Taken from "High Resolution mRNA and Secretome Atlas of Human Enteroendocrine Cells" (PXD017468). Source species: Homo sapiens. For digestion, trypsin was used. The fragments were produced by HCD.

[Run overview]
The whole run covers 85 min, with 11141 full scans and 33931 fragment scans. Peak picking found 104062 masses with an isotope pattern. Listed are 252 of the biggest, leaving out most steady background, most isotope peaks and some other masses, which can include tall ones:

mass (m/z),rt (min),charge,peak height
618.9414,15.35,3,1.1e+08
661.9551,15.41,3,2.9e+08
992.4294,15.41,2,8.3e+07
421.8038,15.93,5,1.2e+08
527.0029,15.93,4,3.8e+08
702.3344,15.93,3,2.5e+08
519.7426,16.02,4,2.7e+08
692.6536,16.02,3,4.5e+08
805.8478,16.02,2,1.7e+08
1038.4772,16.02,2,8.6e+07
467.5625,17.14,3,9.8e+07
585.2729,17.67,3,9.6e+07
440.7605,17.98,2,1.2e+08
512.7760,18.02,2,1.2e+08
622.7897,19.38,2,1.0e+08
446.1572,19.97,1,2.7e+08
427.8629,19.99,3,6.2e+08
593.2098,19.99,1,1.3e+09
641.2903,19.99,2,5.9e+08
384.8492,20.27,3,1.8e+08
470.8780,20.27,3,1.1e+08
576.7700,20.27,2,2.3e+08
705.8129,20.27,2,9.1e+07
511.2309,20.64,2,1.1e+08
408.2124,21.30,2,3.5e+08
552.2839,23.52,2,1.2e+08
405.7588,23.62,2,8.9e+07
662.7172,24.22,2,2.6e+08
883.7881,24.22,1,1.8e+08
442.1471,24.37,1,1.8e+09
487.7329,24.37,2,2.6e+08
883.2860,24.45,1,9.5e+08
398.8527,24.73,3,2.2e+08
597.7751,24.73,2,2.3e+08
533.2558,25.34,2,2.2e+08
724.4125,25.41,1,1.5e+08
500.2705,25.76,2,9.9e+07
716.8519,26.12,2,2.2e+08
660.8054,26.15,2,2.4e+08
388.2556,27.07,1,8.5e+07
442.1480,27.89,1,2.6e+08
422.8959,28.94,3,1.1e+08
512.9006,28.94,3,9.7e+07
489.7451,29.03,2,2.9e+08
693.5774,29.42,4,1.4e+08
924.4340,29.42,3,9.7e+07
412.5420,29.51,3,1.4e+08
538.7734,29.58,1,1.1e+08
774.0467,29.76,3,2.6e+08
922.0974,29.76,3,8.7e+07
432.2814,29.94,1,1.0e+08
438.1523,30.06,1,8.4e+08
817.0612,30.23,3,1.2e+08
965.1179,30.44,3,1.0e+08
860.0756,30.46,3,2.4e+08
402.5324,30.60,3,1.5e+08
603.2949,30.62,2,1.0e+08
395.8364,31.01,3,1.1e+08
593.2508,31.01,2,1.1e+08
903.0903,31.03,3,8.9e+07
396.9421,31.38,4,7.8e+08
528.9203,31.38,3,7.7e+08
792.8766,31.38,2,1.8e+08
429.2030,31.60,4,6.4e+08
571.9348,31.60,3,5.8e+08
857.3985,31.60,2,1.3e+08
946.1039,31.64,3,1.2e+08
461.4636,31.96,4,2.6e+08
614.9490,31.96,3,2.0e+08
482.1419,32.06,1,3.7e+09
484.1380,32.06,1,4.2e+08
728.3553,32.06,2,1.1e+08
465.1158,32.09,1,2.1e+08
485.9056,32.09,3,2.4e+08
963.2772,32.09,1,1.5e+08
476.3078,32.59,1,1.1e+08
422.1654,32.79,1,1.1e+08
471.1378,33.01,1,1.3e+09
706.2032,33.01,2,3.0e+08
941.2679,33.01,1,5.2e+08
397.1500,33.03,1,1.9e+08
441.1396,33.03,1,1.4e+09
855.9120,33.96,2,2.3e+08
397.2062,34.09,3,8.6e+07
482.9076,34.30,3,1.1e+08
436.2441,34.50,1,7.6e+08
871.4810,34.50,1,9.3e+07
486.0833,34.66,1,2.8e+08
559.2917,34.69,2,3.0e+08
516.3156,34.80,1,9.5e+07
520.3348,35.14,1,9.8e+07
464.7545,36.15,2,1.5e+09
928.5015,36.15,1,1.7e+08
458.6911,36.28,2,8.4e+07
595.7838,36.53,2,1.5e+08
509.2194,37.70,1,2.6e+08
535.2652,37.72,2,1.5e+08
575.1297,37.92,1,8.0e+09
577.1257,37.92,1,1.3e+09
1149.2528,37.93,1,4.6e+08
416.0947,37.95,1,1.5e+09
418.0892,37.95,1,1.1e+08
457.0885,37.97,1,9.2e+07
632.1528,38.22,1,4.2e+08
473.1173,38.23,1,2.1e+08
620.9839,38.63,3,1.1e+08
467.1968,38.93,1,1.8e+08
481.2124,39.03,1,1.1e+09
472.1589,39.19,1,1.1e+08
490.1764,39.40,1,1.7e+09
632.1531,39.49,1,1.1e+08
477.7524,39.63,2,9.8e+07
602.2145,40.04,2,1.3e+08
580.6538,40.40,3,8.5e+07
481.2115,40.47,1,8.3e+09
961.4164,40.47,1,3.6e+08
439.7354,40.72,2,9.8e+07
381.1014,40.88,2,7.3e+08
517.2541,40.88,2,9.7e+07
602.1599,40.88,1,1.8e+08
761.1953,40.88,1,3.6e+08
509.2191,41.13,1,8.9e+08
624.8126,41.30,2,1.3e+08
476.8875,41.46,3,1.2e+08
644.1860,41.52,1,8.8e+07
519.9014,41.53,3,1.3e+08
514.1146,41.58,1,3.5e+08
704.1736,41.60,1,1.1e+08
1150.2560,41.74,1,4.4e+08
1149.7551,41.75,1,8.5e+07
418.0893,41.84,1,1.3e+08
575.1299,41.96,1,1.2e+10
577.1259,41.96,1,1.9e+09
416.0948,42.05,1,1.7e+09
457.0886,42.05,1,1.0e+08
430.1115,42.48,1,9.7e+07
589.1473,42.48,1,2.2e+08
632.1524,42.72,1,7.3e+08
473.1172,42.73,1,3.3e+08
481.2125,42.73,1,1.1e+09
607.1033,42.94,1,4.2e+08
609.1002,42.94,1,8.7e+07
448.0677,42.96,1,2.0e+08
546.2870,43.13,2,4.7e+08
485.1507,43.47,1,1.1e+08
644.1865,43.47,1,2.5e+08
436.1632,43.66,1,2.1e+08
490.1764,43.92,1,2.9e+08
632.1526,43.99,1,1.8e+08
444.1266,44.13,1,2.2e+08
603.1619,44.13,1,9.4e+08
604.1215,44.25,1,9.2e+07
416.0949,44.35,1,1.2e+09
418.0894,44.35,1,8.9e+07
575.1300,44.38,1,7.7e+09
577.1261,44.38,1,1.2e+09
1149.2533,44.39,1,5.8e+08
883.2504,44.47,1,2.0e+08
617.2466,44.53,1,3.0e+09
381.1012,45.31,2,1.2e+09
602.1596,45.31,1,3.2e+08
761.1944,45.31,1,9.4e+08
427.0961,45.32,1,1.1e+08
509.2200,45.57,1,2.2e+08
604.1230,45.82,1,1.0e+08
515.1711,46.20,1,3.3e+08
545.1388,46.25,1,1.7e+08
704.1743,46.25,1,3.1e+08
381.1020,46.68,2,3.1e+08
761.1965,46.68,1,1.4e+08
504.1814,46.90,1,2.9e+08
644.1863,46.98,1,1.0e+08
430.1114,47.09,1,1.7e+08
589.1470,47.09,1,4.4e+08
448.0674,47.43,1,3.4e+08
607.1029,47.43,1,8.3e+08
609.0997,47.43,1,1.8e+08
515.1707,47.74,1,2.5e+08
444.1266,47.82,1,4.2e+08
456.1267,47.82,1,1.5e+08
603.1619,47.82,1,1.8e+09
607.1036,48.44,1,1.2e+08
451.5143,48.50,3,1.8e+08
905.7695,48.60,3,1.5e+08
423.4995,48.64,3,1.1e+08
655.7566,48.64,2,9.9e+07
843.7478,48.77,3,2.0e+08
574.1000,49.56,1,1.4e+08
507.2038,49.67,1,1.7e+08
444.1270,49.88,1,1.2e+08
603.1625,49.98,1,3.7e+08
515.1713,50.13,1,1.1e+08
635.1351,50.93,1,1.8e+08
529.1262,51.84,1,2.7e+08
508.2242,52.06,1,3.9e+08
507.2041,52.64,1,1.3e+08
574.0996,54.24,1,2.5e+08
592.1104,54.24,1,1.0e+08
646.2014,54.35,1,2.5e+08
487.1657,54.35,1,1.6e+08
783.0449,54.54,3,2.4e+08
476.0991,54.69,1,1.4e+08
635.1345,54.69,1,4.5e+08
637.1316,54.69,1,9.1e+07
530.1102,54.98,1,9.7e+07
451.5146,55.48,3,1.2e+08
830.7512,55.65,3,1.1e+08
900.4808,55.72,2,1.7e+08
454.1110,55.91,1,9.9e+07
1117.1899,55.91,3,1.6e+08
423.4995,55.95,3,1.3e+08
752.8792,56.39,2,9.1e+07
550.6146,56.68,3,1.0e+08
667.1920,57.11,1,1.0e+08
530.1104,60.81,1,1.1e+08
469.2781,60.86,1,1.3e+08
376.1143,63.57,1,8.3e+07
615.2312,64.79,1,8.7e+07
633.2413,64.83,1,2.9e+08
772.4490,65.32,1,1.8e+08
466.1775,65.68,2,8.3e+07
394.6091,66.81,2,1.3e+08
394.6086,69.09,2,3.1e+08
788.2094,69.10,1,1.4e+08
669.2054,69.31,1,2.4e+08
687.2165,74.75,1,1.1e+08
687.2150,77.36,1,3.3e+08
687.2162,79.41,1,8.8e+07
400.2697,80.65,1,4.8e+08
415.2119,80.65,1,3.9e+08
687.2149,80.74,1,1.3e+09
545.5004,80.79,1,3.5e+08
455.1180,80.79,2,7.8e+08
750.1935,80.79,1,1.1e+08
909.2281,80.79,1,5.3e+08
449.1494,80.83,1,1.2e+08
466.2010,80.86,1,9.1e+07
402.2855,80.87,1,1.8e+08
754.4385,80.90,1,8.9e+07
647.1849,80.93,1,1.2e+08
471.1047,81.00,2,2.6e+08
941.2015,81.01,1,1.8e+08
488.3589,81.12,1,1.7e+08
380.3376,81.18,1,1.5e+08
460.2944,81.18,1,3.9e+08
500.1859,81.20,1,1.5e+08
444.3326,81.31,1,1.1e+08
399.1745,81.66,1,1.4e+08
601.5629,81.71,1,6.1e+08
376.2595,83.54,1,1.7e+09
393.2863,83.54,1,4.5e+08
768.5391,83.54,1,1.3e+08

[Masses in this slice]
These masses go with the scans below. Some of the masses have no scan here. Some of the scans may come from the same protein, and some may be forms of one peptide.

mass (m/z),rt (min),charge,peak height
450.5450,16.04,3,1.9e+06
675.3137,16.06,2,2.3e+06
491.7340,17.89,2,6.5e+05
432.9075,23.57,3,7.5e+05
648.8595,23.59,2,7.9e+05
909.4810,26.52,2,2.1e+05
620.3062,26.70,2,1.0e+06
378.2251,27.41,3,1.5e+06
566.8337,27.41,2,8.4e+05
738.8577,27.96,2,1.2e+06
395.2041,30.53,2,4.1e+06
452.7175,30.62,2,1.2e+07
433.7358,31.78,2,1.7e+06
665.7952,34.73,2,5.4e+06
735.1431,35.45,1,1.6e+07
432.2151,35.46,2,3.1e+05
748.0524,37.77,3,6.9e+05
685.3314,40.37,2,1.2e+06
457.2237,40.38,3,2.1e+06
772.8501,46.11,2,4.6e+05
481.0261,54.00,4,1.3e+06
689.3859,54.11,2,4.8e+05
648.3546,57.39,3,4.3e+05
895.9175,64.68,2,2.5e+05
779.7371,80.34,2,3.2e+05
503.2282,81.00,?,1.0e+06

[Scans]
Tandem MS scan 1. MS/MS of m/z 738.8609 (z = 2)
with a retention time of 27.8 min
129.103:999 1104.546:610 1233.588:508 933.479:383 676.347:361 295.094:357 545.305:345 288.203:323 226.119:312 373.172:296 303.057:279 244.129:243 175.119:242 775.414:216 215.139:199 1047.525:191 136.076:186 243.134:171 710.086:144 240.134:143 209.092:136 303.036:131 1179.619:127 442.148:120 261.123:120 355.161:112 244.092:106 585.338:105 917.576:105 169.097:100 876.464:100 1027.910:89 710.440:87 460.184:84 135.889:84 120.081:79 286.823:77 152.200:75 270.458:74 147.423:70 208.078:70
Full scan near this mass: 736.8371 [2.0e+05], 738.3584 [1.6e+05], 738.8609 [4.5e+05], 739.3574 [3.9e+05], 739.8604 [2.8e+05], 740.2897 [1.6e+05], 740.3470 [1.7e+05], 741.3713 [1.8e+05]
Peaks accounted for: y1 175.119, y2 288.203, y5 545.305, y6 676.347, y7 775.414, y8 876.464, y9 933.479, y10 1047.525, y11 1104.546, y12 1233.588, b2 244.129, b3 373.172, b2-H2O 226.119, b3-H2O 355.161, int(EI-CO) 215.139, int(EI) 243.134
Leading candidate: DKEGNGTVMGAEIR (99%)

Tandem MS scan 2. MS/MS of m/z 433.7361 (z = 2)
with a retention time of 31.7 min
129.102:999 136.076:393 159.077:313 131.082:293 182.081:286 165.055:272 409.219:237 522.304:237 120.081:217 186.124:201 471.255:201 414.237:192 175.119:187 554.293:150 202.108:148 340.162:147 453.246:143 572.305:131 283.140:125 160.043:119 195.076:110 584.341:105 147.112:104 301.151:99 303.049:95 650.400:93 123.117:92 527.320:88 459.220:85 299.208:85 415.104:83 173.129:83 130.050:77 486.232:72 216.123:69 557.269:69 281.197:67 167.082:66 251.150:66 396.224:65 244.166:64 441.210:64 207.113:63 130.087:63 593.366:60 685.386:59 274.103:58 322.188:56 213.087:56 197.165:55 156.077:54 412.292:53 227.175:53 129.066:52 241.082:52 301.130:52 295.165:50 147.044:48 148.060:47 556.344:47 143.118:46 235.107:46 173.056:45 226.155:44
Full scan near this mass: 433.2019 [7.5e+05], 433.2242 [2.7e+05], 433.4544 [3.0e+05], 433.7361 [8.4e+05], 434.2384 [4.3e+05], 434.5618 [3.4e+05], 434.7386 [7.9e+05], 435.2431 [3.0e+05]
Peaks accounted for: y1 182.081, y2 295.165, y5 593.366, b2 159.077, b3 274.103, b5 459.220, b6 572.305, b7 685.386, b5-H2O 441.210, b6-H2O 554.293, a2 131.082, int(GKI) 299.208, int(DGK) 301.151, int(GKIL) 412.292, int(DGKI) 414.237, Imm-Y 136.076
Leading candidate: TGDGKILY (95%)

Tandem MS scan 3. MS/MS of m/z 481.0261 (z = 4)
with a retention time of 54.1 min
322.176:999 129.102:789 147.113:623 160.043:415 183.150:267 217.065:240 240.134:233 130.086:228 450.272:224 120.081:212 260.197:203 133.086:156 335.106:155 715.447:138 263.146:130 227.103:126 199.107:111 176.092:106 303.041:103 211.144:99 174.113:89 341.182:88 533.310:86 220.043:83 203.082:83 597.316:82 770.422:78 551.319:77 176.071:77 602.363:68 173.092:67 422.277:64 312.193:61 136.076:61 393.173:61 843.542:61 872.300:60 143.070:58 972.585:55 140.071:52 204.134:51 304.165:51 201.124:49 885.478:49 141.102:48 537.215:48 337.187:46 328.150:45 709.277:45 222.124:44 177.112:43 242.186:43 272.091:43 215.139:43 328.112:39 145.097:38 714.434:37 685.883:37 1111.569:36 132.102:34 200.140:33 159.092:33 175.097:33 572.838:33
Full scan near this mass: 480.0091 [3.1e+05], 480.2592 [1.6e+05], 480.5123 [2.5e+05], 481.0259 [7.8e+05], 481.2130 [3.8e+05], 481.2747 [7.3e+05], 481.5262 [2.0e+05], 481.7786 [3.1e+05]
Peaks accounted for: y1 147.113, y2 260.197, y5 602.363, y6 715.447, y7 843.542, y7²⁺ 422.277, y8 972.585, y10²⁺ 572.838, y12²⁺ 685.883, b2 240.134, b3 337.187, b4 450.272, b5 551.319, y1-H2O 129.102, y1-NH3 130.086, y2-H2O 242.186, b2-H2O 222.124, b5-H2O 533.310, int(PIT) 312.193, int(TPE) 328.150
Leading candidate: (pyro)-QKPITPETAEKLARDLK (99%)

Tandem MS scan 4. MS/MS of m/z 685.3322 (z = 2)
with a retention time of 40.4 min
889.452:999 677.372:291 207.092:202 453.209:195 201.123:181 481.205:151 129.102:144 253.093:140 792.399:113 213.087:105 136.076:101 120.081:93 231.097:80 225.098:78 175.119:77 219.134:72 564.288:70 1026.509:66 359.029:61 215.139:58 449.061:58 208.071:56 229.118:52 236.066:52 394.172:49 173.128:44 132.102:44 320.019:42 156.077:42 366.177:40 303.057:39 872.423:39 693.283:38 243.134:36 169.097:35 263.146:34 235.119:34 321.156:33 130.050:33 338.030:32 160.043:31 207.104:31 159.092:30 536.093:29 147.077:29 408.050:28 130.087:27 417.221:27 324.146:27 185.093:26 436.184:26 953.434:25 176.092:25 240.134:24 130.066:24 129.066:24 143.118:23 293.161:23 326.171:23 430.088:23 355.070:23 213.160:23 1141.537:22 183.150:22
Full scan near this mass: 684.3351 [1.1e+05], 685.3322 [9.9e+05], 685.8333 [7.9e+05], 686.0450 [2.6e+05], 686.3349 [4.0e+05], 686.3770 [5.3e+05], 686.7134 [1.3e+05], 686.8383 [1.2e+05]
Peaks accounted for: y1 175.119, y3 417.221, y4 564.288, y5 677.372, y6 792.399, y7 889.452, y8 1026.509, y9 1141.537, b2 229.118, b4 481.205, b6 693.283, b8 953.434, y7-NH3 872.423, a2 201.123, a4 453.209, int(PD-CO) 185.093, int(PD) 213.087, int(DH-CO) 225.098, int(HP) 235.119, int(DH) 253.093, int(PDL) 326.171, int(LDH) 366.177, Imm-F 120.081
Leading candidate: DLDHPDLFQNR (99%)

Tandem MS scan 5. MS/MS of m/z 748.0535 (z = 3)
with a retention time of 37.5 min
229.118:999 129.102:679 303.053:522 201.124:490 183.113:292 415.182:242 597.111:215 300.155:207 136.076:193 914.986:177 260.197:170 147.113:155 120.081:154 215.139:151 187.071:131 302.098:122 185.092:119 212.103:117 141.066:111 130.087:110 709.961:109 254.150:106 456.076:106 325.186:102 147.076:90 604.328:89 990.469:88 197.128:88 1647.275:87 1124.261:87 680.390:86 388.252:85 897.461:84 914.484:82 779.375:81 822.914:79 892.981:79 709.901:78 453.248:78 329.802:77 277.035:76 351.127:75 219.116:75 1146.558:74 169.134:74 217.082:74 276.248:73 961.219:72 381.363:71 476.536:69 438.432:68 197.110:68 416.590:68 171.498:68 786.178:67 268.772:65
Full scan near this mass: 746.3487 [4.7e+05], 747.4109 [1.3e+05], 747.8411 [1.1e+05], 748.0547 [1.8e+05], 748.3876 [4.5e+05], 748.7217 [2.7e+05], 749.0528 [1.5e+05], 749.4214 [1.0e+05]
Peaks accounted for: y1 147.113, y2 260.197, y3 388.252, y5 604.328, y8 990.469, y9 1146.558, y15²⁺ 914.484, b2 229.118, b3 300.155, b4 415.182, y1-H2O 129.102, y1-NH3 130.087, a2 201.124, int(DAD) 302.098, y15²⁺ isotope 914.986
Leading candidate: LDADPSLQ(deam)RVRQEESEQIK (65%) or LDADPSLQRVRQ(deam)EESEQIK (15%) or LDADPSLQRVRQEESEQIK as its M+1 isotope (10%)
Deamidation and a 13C precursor both add about 1 Da.

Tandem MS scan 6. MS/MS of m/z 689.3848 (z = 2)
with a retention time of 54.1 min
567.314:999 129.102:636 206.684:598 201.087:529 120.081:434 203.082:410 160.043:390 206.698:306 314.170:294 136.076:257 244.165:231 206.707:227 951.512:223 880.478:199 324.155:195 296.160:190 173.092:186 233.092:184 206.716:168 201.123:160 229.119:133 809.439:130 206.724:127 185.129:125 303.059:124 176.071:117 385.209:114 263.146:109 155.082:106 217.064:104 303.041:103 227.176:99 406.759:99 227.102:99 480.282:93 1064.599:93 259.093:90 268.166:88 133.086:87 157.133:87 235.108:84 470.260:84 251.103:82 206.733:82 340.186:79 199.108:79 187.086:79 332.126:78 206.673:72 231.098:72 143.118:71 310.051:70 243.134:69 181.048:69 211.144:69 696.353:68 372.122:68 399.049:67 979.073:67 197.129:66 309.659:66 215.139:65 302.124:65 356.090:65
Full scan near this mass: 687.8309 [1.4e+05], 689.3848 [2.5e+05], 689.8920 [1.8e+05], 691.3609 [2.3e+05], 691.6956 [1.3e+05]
Peaks accounted for: y2 244.165, y4 470.260, y5 567.314, y6 696.353, y7 809.439, y8 880.478, y9 951.512, y10 1064.599, b2 201.087, b3 314.170, y1-H2O 129.102, b3-H2O 296.160, b5-H2O 480.282, a2 173.092, int(EPP) 324.155, int(LEP) 340.186, int(AALE) 385.209
Leading candidate: EAILAALEPPEPK (99%)

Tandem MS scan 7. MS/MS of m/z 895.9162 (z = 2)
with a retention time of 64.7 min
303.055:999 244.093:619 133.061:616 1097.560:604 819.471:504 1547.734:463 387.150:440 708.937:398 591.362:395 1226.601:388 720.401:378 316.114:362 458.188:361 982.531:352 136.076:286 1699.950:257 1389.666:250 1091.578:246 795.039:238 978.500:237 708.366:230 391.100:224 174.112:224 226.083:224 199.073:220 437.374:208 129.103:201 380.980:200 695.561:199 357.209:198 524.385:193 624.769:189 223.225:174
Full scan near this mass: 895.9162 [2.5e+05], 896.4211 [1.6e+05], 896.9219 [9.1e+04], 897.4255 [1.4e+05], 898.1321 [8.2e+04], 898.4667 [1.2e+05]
Peaks accounted for: y5 591.362, y6 720.401, y7 819.471, y8 982.531, y9 1097.560, y10 1226.601, y11 1389.666, y13 1547.734, b2 244.093, b2-H2O 226.083, Imm-Y 136.076
Leading candidate: DQGTYEDYVEGLRVF (99%)

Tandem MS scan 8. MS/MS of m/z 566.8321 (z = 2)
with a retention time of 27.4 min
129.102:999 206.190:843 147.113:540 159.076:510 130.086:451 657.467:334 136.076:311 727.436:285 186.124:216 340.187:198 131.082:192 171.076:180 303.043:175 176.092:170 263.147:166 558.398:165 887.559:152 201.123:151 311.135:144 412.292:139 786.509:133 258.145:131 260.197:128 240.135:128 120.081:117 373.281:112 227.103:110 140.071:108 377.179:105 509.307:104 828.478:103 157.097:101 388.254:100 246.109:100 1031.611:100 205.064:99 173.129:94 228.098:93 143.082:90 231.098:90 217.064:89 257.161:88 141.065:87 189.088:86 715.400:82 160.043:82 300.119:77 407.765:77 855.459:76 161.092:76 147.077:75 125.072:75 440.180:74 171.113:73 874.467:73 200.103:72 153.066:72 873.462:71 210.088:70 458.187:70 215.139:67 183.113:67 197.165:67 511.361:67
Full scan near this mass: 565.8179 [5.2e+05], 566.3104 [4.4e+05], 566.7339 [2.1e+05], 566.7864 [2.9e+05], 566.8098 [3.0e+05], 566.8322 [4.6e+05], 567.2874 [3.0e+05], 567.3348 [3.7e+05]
Peaks accounted for: y1 147.113, y2 260.197, y3 373.281, y5 558.398, y6 657.467, y7 786.509, y8 887.559, y10 1031.611, b2 159.076, b3 246.109, b9 873.462, y1-H2O 129.102, y1-NH3 130.086, b2-H2O 141.065, b3-H2O 228.098, b5-H2O 458.187, b9-H2O 855.459, a2 131.082, int(GKLI) 412.292, b9 isotope 874.467
Leading candidate: TGSTEVGKLIK (99%)

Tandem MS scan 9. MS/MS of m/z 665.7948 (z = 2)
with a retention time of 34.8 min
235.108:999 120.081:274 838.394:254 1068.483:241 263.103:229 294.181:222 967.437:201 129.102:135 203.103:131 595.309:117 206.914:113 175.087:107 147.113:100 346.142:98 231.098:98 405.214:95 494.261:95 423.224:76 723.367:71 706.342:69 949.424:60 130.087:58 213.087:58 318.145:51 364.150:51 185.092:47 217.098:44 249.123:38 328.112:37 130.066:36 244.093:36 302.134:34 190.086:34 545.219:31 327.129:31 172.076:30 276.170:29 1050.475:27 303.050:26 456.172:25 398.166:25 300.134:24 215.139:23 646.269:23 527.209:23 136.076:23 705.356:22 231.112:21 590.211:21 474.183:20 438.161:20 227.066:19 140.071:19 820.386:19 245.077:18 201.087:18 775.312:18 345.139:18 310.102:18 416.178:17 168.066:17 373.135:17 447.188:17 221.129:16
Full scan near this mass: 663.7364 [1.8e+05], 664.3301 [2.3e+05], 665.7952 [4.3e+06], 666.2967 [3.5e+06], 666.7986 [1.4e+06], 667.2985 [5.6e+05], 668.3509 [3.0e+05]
Peaks accounted for: y1 147.113, y2 294.181, y3 423.224, y4 494.261, y5 595.309, y6 723.367, y7 838.394, y8 967.437, y9 1068.483, b2 263.103, b3 364.150, y1-H2O 129.102, y1-NH3 130.087, y2-H2O 276.170, y3-H2O 405.214, y6-H2O 705.356, y6-NH3 706.342, y7-H2O 820.386, y8-H2O 949.424, y9-H2O 1050.475, b3-H2O 346.142, b5-H2O 590.211, a2 235.108, int(AE) 201.087, int(TE-CO) 203.103, int(TE-H2O) 213.087, int(FT-CO) 221.129, int(ED-H2O) 227.066, int(TE) 231.098, int(FT-H2O) 231.112, int(DQ) 244.093, int(ED) 245.077, int(FT) 249.123, int(TAE) 302.134, int(DQT-H2O) 327.129, int(DQT) 345.139, int(EDQ) 373.135, int(DQTA) 416.178, int(TEDQ) 474.183, Imm-F 120.081
Leading candidate: DFTEDQTAEFK (99%)

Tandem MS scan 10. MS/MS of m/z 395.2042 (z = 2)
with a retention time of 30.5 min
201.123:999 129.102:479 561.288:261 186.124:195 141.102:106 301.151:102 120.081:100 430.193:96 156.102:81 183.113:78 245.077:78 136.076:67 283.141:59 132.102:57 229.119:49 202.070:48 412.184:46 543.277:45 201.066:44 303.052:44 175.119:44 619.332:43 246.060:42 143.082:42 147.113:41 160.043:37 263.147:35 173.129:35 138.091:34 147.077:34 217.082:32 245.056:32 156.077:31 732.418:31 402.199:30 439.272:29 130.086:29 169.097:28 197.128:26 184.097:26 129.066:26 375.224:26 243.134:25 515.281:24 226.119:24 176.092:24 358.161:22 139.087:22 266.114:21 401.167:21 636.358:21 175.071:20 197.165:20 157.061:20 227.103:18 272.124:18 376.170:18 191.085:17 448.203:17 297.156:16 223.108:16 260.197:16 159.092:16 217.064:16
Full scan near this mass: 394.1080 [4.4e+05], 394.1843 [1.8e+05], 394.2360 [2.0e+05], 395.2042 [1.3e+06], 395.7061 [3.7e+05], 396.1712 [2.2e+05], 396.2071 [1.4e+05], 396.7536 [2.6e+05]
Peaks accounted for: no ion series assigned
Leading candidate: no reliable match

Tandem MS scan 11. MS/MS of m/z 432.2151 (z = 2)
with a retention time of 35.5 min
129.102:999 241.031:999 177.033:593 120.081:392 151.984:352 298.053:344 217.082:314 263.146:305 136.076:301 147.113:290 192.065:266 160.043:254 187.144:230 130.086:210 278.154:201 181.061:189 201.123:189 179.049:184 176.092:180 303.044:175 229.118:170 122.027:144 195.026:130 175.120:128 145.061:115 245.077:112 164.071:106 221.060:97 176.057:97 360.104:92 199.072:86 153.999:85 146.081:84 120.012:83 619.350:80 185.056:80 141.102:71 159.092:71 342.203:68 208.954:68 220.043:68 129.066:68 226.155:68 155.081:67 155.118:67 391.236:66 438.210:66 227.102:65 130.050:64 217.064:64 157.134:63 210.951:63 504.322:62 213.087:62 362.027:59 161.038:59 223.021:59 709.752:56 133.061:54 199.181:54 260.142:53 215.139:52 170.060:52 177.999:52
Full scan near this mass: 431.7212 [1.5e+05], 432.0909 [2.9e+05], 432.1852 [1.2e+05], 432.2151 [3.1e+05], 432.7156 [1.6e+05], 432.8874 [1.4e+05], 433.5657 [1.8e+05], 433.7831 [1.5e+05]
Peaks accounted for: y1 147.113, y2 278.154, y3 391.236, y4 504.322, y5 619.350, b2 245.077, b3 360.104, y1-H2O 129.102, y1-NH3 130.086, y2-H2O 260.142, a2 217.082
Leading candidate: DEDLLMK (80%)

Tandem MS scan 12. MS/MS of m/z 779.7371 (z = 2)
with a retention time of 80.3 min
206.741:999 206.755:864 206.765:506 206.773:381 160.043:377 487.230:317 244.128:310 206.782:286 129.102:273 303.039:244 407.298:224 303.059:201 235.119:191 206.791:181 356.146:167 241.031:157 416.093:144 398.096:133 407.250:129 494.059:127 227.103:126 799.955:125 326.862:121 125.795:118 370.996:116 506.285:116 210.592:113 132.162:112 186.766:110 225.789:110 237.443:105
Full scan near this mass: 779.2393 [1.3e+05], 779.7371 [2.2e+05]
Peaks accounted for: no ion series assigned
Leading candidate: unidentified

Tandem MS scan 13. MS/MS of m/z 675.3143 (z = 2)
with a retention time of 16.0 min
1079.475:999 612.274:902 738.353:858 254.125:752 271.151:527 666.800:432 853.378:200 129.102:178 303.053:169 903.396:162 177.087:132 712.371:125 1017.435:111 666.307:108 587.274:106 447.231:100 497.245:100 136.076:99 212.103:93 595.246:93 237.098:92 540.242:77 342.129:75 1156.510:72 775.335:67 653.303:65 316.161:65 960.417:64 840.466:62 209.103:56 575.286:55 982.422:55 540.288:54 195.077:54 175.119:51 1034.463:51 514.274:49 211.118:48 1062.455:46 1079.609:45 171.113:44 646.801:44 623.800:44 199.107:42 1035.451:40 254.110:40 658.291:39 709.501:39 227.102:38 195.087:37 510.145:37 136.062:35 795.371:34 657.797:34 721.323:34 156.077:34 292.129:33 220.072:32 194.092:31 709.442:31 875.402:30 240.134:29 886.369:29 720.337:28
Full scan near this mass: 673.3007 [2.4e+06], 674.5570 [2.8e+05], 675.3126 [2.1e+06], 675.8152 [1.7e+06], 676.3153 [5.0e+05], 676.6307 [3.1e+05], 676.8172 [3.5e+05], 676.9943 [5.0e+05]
Peaks accounted for: y2 177.087, y5 447.231, y6 575.286, y7 738.353, y8 853.378, y9 982.422, y10 1079.475, y10²⁺ 540.242, b2 271.151, b4 497.245, b5 612.274, b6 775.335, b7 903.396, b8 960.417, b9 1017.435, b10²⁺ 587.274, y3-NH3 316.161, y7-H2O 720.337, y7-NH3 721.323, y10-NH3 1062.455, b2-NH3 254.125, b5-NH3 595.246, b7-NH3 886.369, b10-NH3 1156.510, a7 875.402, p-H2O²⁺ 666.307, p-NH3²⁺ 666.800, int(PE-CO) 199.107, int(PE) 227.102, int(YQ) 292.129, int(PED) 342.129, Imm-Y 136.076
Leading candidate: NRPEDYQGGRTG (99%)

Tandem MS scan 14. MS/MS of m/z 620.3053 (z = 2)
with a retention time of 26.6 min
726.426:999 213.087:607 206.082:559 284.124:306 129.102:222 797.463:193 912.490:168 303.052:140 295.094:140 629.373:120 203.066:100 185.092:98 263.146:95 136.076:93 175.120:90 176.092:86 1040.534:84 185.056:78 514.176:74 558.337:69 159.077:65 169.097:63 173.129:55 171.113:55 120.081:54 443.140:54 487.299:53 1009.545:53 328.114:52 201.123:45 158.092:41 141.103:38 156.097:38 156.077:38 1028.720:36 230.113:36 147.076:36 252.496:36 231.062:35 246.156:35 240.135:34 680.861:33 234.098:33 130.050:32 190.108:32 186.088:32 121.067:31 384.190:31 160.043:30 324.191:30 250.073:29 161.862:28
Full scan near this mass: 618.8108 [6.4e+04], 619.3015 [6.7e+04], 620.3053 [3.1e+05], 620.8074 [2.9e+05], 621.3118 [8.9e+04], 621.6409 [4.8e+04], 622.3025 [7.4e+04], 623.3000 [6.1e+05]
Peaks accounted for: y1 175.120, y2 246.156, y4 487.299, y5 558.337, y6 629.373, y7 726.426, y8 797.463, y9 912.490, y10 1009.545, b2 231.062, b3 328.114, b4 443.140, b5 514.176, y1-NH3 158.092, a2 203.066, int(APA) 240.135, int(PDA) 284.124
Leading candidate: DDPDAPAAQLAR (99%)

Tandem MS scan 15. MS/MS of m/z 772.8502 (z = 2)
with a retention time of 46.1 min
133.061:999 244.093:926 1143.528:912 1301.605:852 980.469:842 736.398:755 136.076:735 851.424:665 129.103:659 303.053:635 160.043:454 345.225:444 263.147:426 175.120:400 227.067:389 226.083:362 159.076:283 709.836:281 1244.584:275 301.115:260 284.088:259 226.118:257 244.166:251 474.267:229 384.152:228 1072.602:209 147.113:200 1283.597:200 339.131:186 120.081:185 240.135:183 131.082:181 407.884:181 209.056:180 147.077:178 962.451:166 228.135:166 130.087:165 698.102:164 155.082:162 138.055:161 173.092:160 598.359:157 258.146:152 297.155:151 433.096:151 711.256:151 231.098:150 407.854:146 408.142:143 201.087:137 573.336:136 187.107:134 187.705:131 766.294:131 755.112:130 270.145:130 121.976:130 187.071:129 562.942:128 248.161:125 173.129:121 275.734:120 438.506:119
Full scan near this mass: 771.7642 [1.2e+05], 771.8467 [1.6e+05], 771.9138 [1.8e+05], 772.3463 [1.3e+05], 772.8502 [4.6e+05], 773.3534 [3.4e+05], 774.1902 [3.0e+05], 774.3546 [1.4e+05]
Compared with scan 7, the neutral mass is about 246.13 Da lighter. The peaks in common include scan 7's b2. Moved by the same mass: scan 7's y5 to 345.225 (y3 here), y6 to 474.267 (y4 here), y7 to 573.336 (y5 here), y8 to 736.398 (y6 here), y9 to 851.424 (y7 here).
Peaks accounted for: y1 175.120, y3 345.225, y4 474.267, y5 573.336, y6 736.398, y7 851.424, y8 980.469, y9 1143.528, y10 1244.584, y11 1301.605, b2 244.093, b3 301.115, y8-H2O 962.451, y11-H2O 1283.597, b2-H2O 226.083, b2-NH3 227.067, b3-NH3 284.088, b4-H2O 384.152, int(GT-CO) 131.082, int(GT) 159.076, int(EG) 187.071, int(YED) 408.142, Imm-Y 136.076
Leading candidate: DQGTYEDYVEGLR (99%)

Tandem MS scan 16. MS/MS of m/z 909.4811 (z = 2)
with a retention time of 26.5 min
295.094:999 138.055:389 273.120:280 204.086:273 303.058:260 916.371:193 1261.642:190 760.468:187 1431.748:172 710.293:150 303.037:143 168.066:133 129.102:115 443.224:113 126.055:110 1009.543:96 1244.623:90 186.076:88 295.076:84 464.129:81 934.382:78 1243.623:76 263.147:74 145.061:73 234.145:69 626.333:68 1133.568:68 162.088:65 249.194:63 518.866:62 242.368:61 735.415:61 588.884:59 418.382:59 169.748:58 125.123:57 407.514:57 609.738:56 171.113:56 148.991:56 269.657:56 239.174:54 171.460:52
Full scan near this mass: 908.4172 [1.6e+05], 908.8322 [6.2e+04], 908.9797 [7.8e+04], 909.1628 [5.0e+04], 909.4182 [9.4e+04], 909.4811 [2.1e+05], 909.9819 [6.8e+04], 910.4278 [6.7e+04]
Peaks accounted for: y2 234.145, y6 760.468, y10 1261.642, y12 1431.748, b2 145.061, b3 273.120, b5 443.224, y1-H2O 129.102, y10-H2O 1243.623, y10-NH3 1244.623
Leading candidate: SGQLGIQEEDLRKESK as its M+1 isotope (99%)

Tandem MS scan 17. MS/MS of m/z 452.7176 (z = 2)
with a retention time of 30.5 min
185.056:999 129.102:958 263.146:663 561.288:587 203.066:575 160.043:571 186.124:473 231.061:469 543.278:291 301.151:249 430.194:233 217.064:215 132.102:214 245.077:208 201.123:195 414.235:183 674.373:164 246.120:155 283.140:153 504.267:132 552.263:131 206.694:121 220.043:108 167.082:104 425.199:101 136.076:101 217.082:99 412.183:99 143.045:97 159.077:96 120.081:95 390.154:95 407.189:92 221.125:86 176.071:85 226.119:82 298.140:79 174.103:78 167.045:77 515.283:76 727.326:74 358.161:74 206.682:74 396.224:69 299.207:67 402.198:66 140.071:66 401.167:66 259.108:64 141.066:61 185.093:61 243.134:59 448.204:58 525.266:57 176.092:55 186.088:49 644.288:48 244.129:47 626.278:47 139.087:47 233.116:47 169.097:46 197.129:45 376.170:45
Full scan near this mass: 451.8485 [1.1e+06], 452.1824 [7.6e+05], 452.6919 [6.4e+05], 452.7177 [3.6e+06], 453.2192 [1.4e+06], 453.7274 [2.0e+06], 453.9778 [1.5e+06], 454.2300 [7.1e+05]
Peaks accounted for: y1 132.102, y3 376.170, y4 504.267, y5 561.288, y6 674.373, b2 231.061, b4 401.167, b6 644.288, y2-H2O 243.134, y3-H2O 358.161, y5-H2O 543.278, b6-H2O 626.278, a2 203.066, int(LGK) 299.207, int(GKD) 301.151, int(DLGK) 414.235, int(GKDE) 430.194
Leading candidate: DDLGKDEL (99%)

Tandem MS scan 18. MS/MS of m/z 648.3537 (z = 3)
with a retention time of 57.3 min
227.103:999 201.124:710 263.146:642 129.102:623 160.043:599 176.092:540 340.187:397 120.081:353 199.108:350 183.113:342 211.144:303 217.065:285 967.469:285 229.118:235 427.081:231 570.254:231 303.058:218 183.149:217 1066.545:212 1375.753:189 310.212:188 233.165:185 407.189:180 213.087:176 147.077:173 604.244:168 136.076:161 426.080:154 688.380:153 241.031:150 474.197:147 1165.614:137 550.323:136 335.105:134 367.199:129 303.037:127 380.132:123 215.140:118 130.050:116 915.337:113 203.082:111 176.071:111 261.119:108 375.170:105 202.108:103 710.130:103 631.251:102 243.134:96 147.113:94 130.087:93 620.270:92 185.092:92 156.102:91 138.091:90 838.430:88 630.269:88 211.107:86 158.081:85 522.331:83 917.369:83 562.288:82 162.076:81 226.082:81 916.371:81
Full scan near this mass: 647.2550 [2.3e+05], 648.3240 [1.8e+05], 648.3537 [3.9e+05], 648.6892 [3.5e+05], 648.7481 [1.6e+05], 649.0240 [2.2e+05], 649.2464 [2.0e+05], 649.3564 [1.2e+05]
Peaks accounted for: y1 147.113, y3 367.199, y7 838.430, y8 967.469, y9 1066.545, y10 1165.614, y12 1375.753, y12²⁺ 688.380, b2 229.118, y1-H2O 129.102, y1-NH3 130.087, y2-NH3²⁺ 147.077, b2-H2O 211.107, a2 201.124, int(PLV) 310.212, int(PEL) 340.187, int(PELPL) 550.323, Imm-Y 136.076
Leading candidate: EVPELPLVVEDKVEGYK (99%)

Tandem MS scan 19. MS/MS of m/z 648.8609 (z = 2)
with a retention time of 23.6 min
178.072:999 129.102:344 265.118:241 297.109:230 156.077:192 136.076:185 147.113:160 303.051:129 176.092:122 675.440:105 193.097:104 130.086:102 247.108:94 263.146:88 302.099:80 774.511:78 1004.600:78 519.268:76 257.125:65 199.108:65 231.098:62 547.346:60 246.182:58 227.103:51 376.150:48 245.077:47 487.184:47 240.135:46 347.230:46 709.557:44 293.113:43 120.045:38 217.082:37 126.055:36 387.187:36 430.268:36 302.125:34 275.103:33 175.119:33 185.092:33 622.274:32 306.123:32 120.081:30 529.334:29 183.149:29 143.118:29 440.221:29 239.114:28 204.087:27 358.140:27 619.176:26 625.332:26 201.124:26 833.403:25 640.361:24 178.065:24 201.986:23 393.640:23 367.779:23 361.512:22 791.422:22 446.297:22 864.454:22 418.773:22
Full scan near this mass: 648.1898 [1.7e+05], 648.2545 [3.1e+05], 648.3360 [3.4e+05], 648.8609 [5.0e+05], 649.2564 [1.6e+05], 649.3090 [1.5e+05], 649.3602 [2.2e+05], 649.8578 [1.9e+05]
Peaks accounted for: y1 147.113, y2 246.182, y3 347.230, y4 446.297, y5 547.346, y6 675.440, y7 774.511, y9 1004.600, b2 293.113, b5 622.274, y1-H2O 129.102, y1-NH3 130.086, y5-H2O 529.334, b2-H2O 275.103, b3-H2O 376.150, b7-H2O 833.403, a2 265.118, int(KTVT) 430.268, Imm-Y 136.076
Leading candidate: EYTEVKTVTVK (99%)

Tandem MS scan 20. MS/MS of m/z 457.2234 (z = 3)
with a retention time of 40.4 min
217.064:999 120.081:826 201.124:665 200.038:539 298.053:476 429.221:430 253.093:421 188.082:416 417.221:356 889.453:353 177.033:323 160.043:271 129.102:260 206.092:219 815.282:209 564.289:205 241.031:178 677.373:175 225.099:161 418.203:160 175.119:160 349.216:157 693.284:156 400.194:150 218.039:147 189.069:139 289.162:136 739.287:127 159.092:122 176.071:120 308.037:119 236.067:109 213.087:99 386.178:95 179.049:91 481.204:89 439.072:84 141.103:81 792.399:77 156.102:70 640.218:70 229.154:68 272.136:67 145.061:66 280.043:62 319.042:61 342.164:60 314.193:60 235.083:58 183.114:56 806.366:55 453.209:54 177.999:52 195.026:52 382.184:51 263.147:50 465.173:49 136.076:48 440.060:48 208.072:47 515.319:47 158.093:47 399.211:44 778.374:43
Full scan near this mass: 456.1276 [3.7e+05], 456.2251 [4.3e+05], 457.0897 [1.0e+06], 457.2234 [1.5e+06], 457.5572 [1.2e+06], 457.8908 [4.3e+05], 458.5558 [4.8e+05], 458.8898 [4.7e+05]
The same neutral mass as scan 4, in a different charge state and at about the same time. The peaks in common include scan 4's b4, b6, y1, y3, y4, y5, y6 and y7.
Peaks accounted for: y1 175.119, y2 289.162, y3 417.221, y4 564.289, y5 677.373, y6 792.399, y7 889.453, b4 481.204, b6 693.284, b7 806.366, y1-NH3 158.093, y2-NH3 272.136, y3-H2O 399.211, y3-NH3 400.194, a2 201.124, a4 453.209, a7 778.374, int(DHPD) 465.173, Imm-F 120.081
Leading candidate: DLDHPDLFQNR (99%)

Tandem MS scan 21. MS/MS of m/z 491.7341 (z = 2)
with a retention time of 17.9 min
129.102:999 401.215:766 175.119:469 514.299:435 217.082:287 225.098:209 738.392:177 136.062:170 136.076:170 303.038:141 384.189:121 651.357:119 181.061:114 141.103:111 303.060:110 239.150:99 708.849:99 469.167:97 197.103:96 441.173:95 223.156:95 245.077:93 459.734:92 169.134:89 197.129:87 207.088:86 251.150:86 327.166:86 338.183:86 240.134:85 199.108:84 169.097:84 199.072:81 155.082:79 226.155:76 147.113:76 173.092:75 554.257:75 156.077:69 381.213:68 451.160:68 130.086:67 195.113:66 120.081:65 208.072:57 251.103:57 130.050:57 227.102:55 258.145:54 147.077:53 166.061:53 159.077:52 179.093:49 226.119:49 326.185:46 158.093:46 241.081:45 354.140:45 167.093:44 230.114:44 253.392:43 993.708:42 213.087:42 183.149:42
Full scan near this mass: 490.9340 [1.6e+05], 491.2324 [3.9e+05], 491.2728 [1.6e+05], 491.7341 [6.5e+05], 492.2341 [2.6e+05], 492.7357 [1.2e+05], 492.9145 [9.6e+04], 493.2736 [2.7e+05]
Peaks accounted for: y1 175.119, y3 401.215, y4 514.299, y5 651.357, y5²⁺ 326.185, y6 738.392, b2 245.077, b4 469.167, y1-NH3 158.093, y3-NH3 384.189, b4-H2O 451.160, a2 217.082, a4 441.173, int(SHL) 338.183, int(ESH) 354.140
Leading candidate: DESHLPER (99%)

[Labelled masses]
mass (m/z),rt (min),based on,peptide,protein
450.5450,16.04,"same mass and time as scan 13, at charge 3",NRPEDYQGGRTG,PDIA6
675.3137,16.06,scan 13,NRPEDYQGGRTG,PDIA6
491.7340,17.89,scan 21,DESHLPER,SCG2
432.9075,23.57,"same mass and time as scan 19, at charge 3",EYTEVKTVTVK,ALDH1A1
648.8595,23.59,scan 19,EYTEVKTVTVK,ALDH1A1
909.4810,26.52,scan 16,SGQLGIQEEDLRKESK as its M+1 isotope,SCG2
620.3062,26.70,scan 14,DDPDAPAAQLAR,PCSK1N
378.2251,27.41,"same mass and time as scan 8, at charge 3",TGSTEVGKLIK,ALDH1A1
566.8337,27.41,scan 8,TGSTEVGKLIK,ALDH1A1
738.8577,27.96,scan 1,DKEGNGTVMGAEIR,MYL6 (or a close relative)
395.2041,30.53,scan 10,no label,-
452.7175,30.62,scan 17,DDLGKDEL,PDIA6
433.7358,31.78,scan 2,TGDGKILY,MYL6
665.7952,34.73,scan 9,DFTEDQTAEFK,MYL6
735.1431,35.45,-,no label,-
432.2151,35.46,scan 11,DEDLLMK (uncertain),"SCG2, if the peptide is right"
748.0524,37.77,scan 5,LDADPSLQ(deam)RVRQEESEQIK (uncertain),KRT7 (or a close relative)
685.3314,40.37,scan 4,DLDHPDLFQNR,SCG2
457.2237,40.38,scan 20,DLDHPDLFQNR,SCG2
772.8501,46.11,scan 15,DQGTYEDYVEGLR,MYL6
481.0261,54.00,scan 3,(pyro)-QKPITPETAEKLARDLK,CDC42
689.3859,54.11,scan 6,EAILAALEPPEPK,CDC42
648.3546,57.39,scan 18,EVPELPLVVEDKVEGYK,RPL4
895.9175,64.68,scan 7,DQGTYEDYVEGLRVF,MYL6
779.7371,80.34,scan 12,no label,-
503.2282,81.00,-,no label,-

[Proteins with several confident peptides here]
- Scans 1, 2, 7, 9 and 15: 5 peptides of Myosin light polypeptide 6 (MYL6, P60660). These scans cover residues 3-13, 22-29 and 82-110 of its 151 residues. 1 of the peptides could also come from a close relative.
- Scans 3 and 6: 2 peptides of Cell division control protein 42 homolog (CDC42, P60953). These scans cover residues 134-150 and 171-183 of its 191 residues.
- Scans 4, 16, 20 and 21: 3 peptides of Secretogranin-2 (SCG2, P13521). These scans cover residues 95-102, 285-300 and 398-408 of its 617 residues. Scan 11 may belong here too.
- Scans 8 and 19: 2 peptides of Aldehyde dehydrogenase 1A1 (ALDH1A1, P00352). These scans cover residues 245-255 and 485-495 of its 501 residues.
- Scans 13 and 17: 2 peptides of Protein disulfide-isomerase A6 (PDIA6, Q15084). These scans cover residues 109-120 and 433-440 of its 440 residues.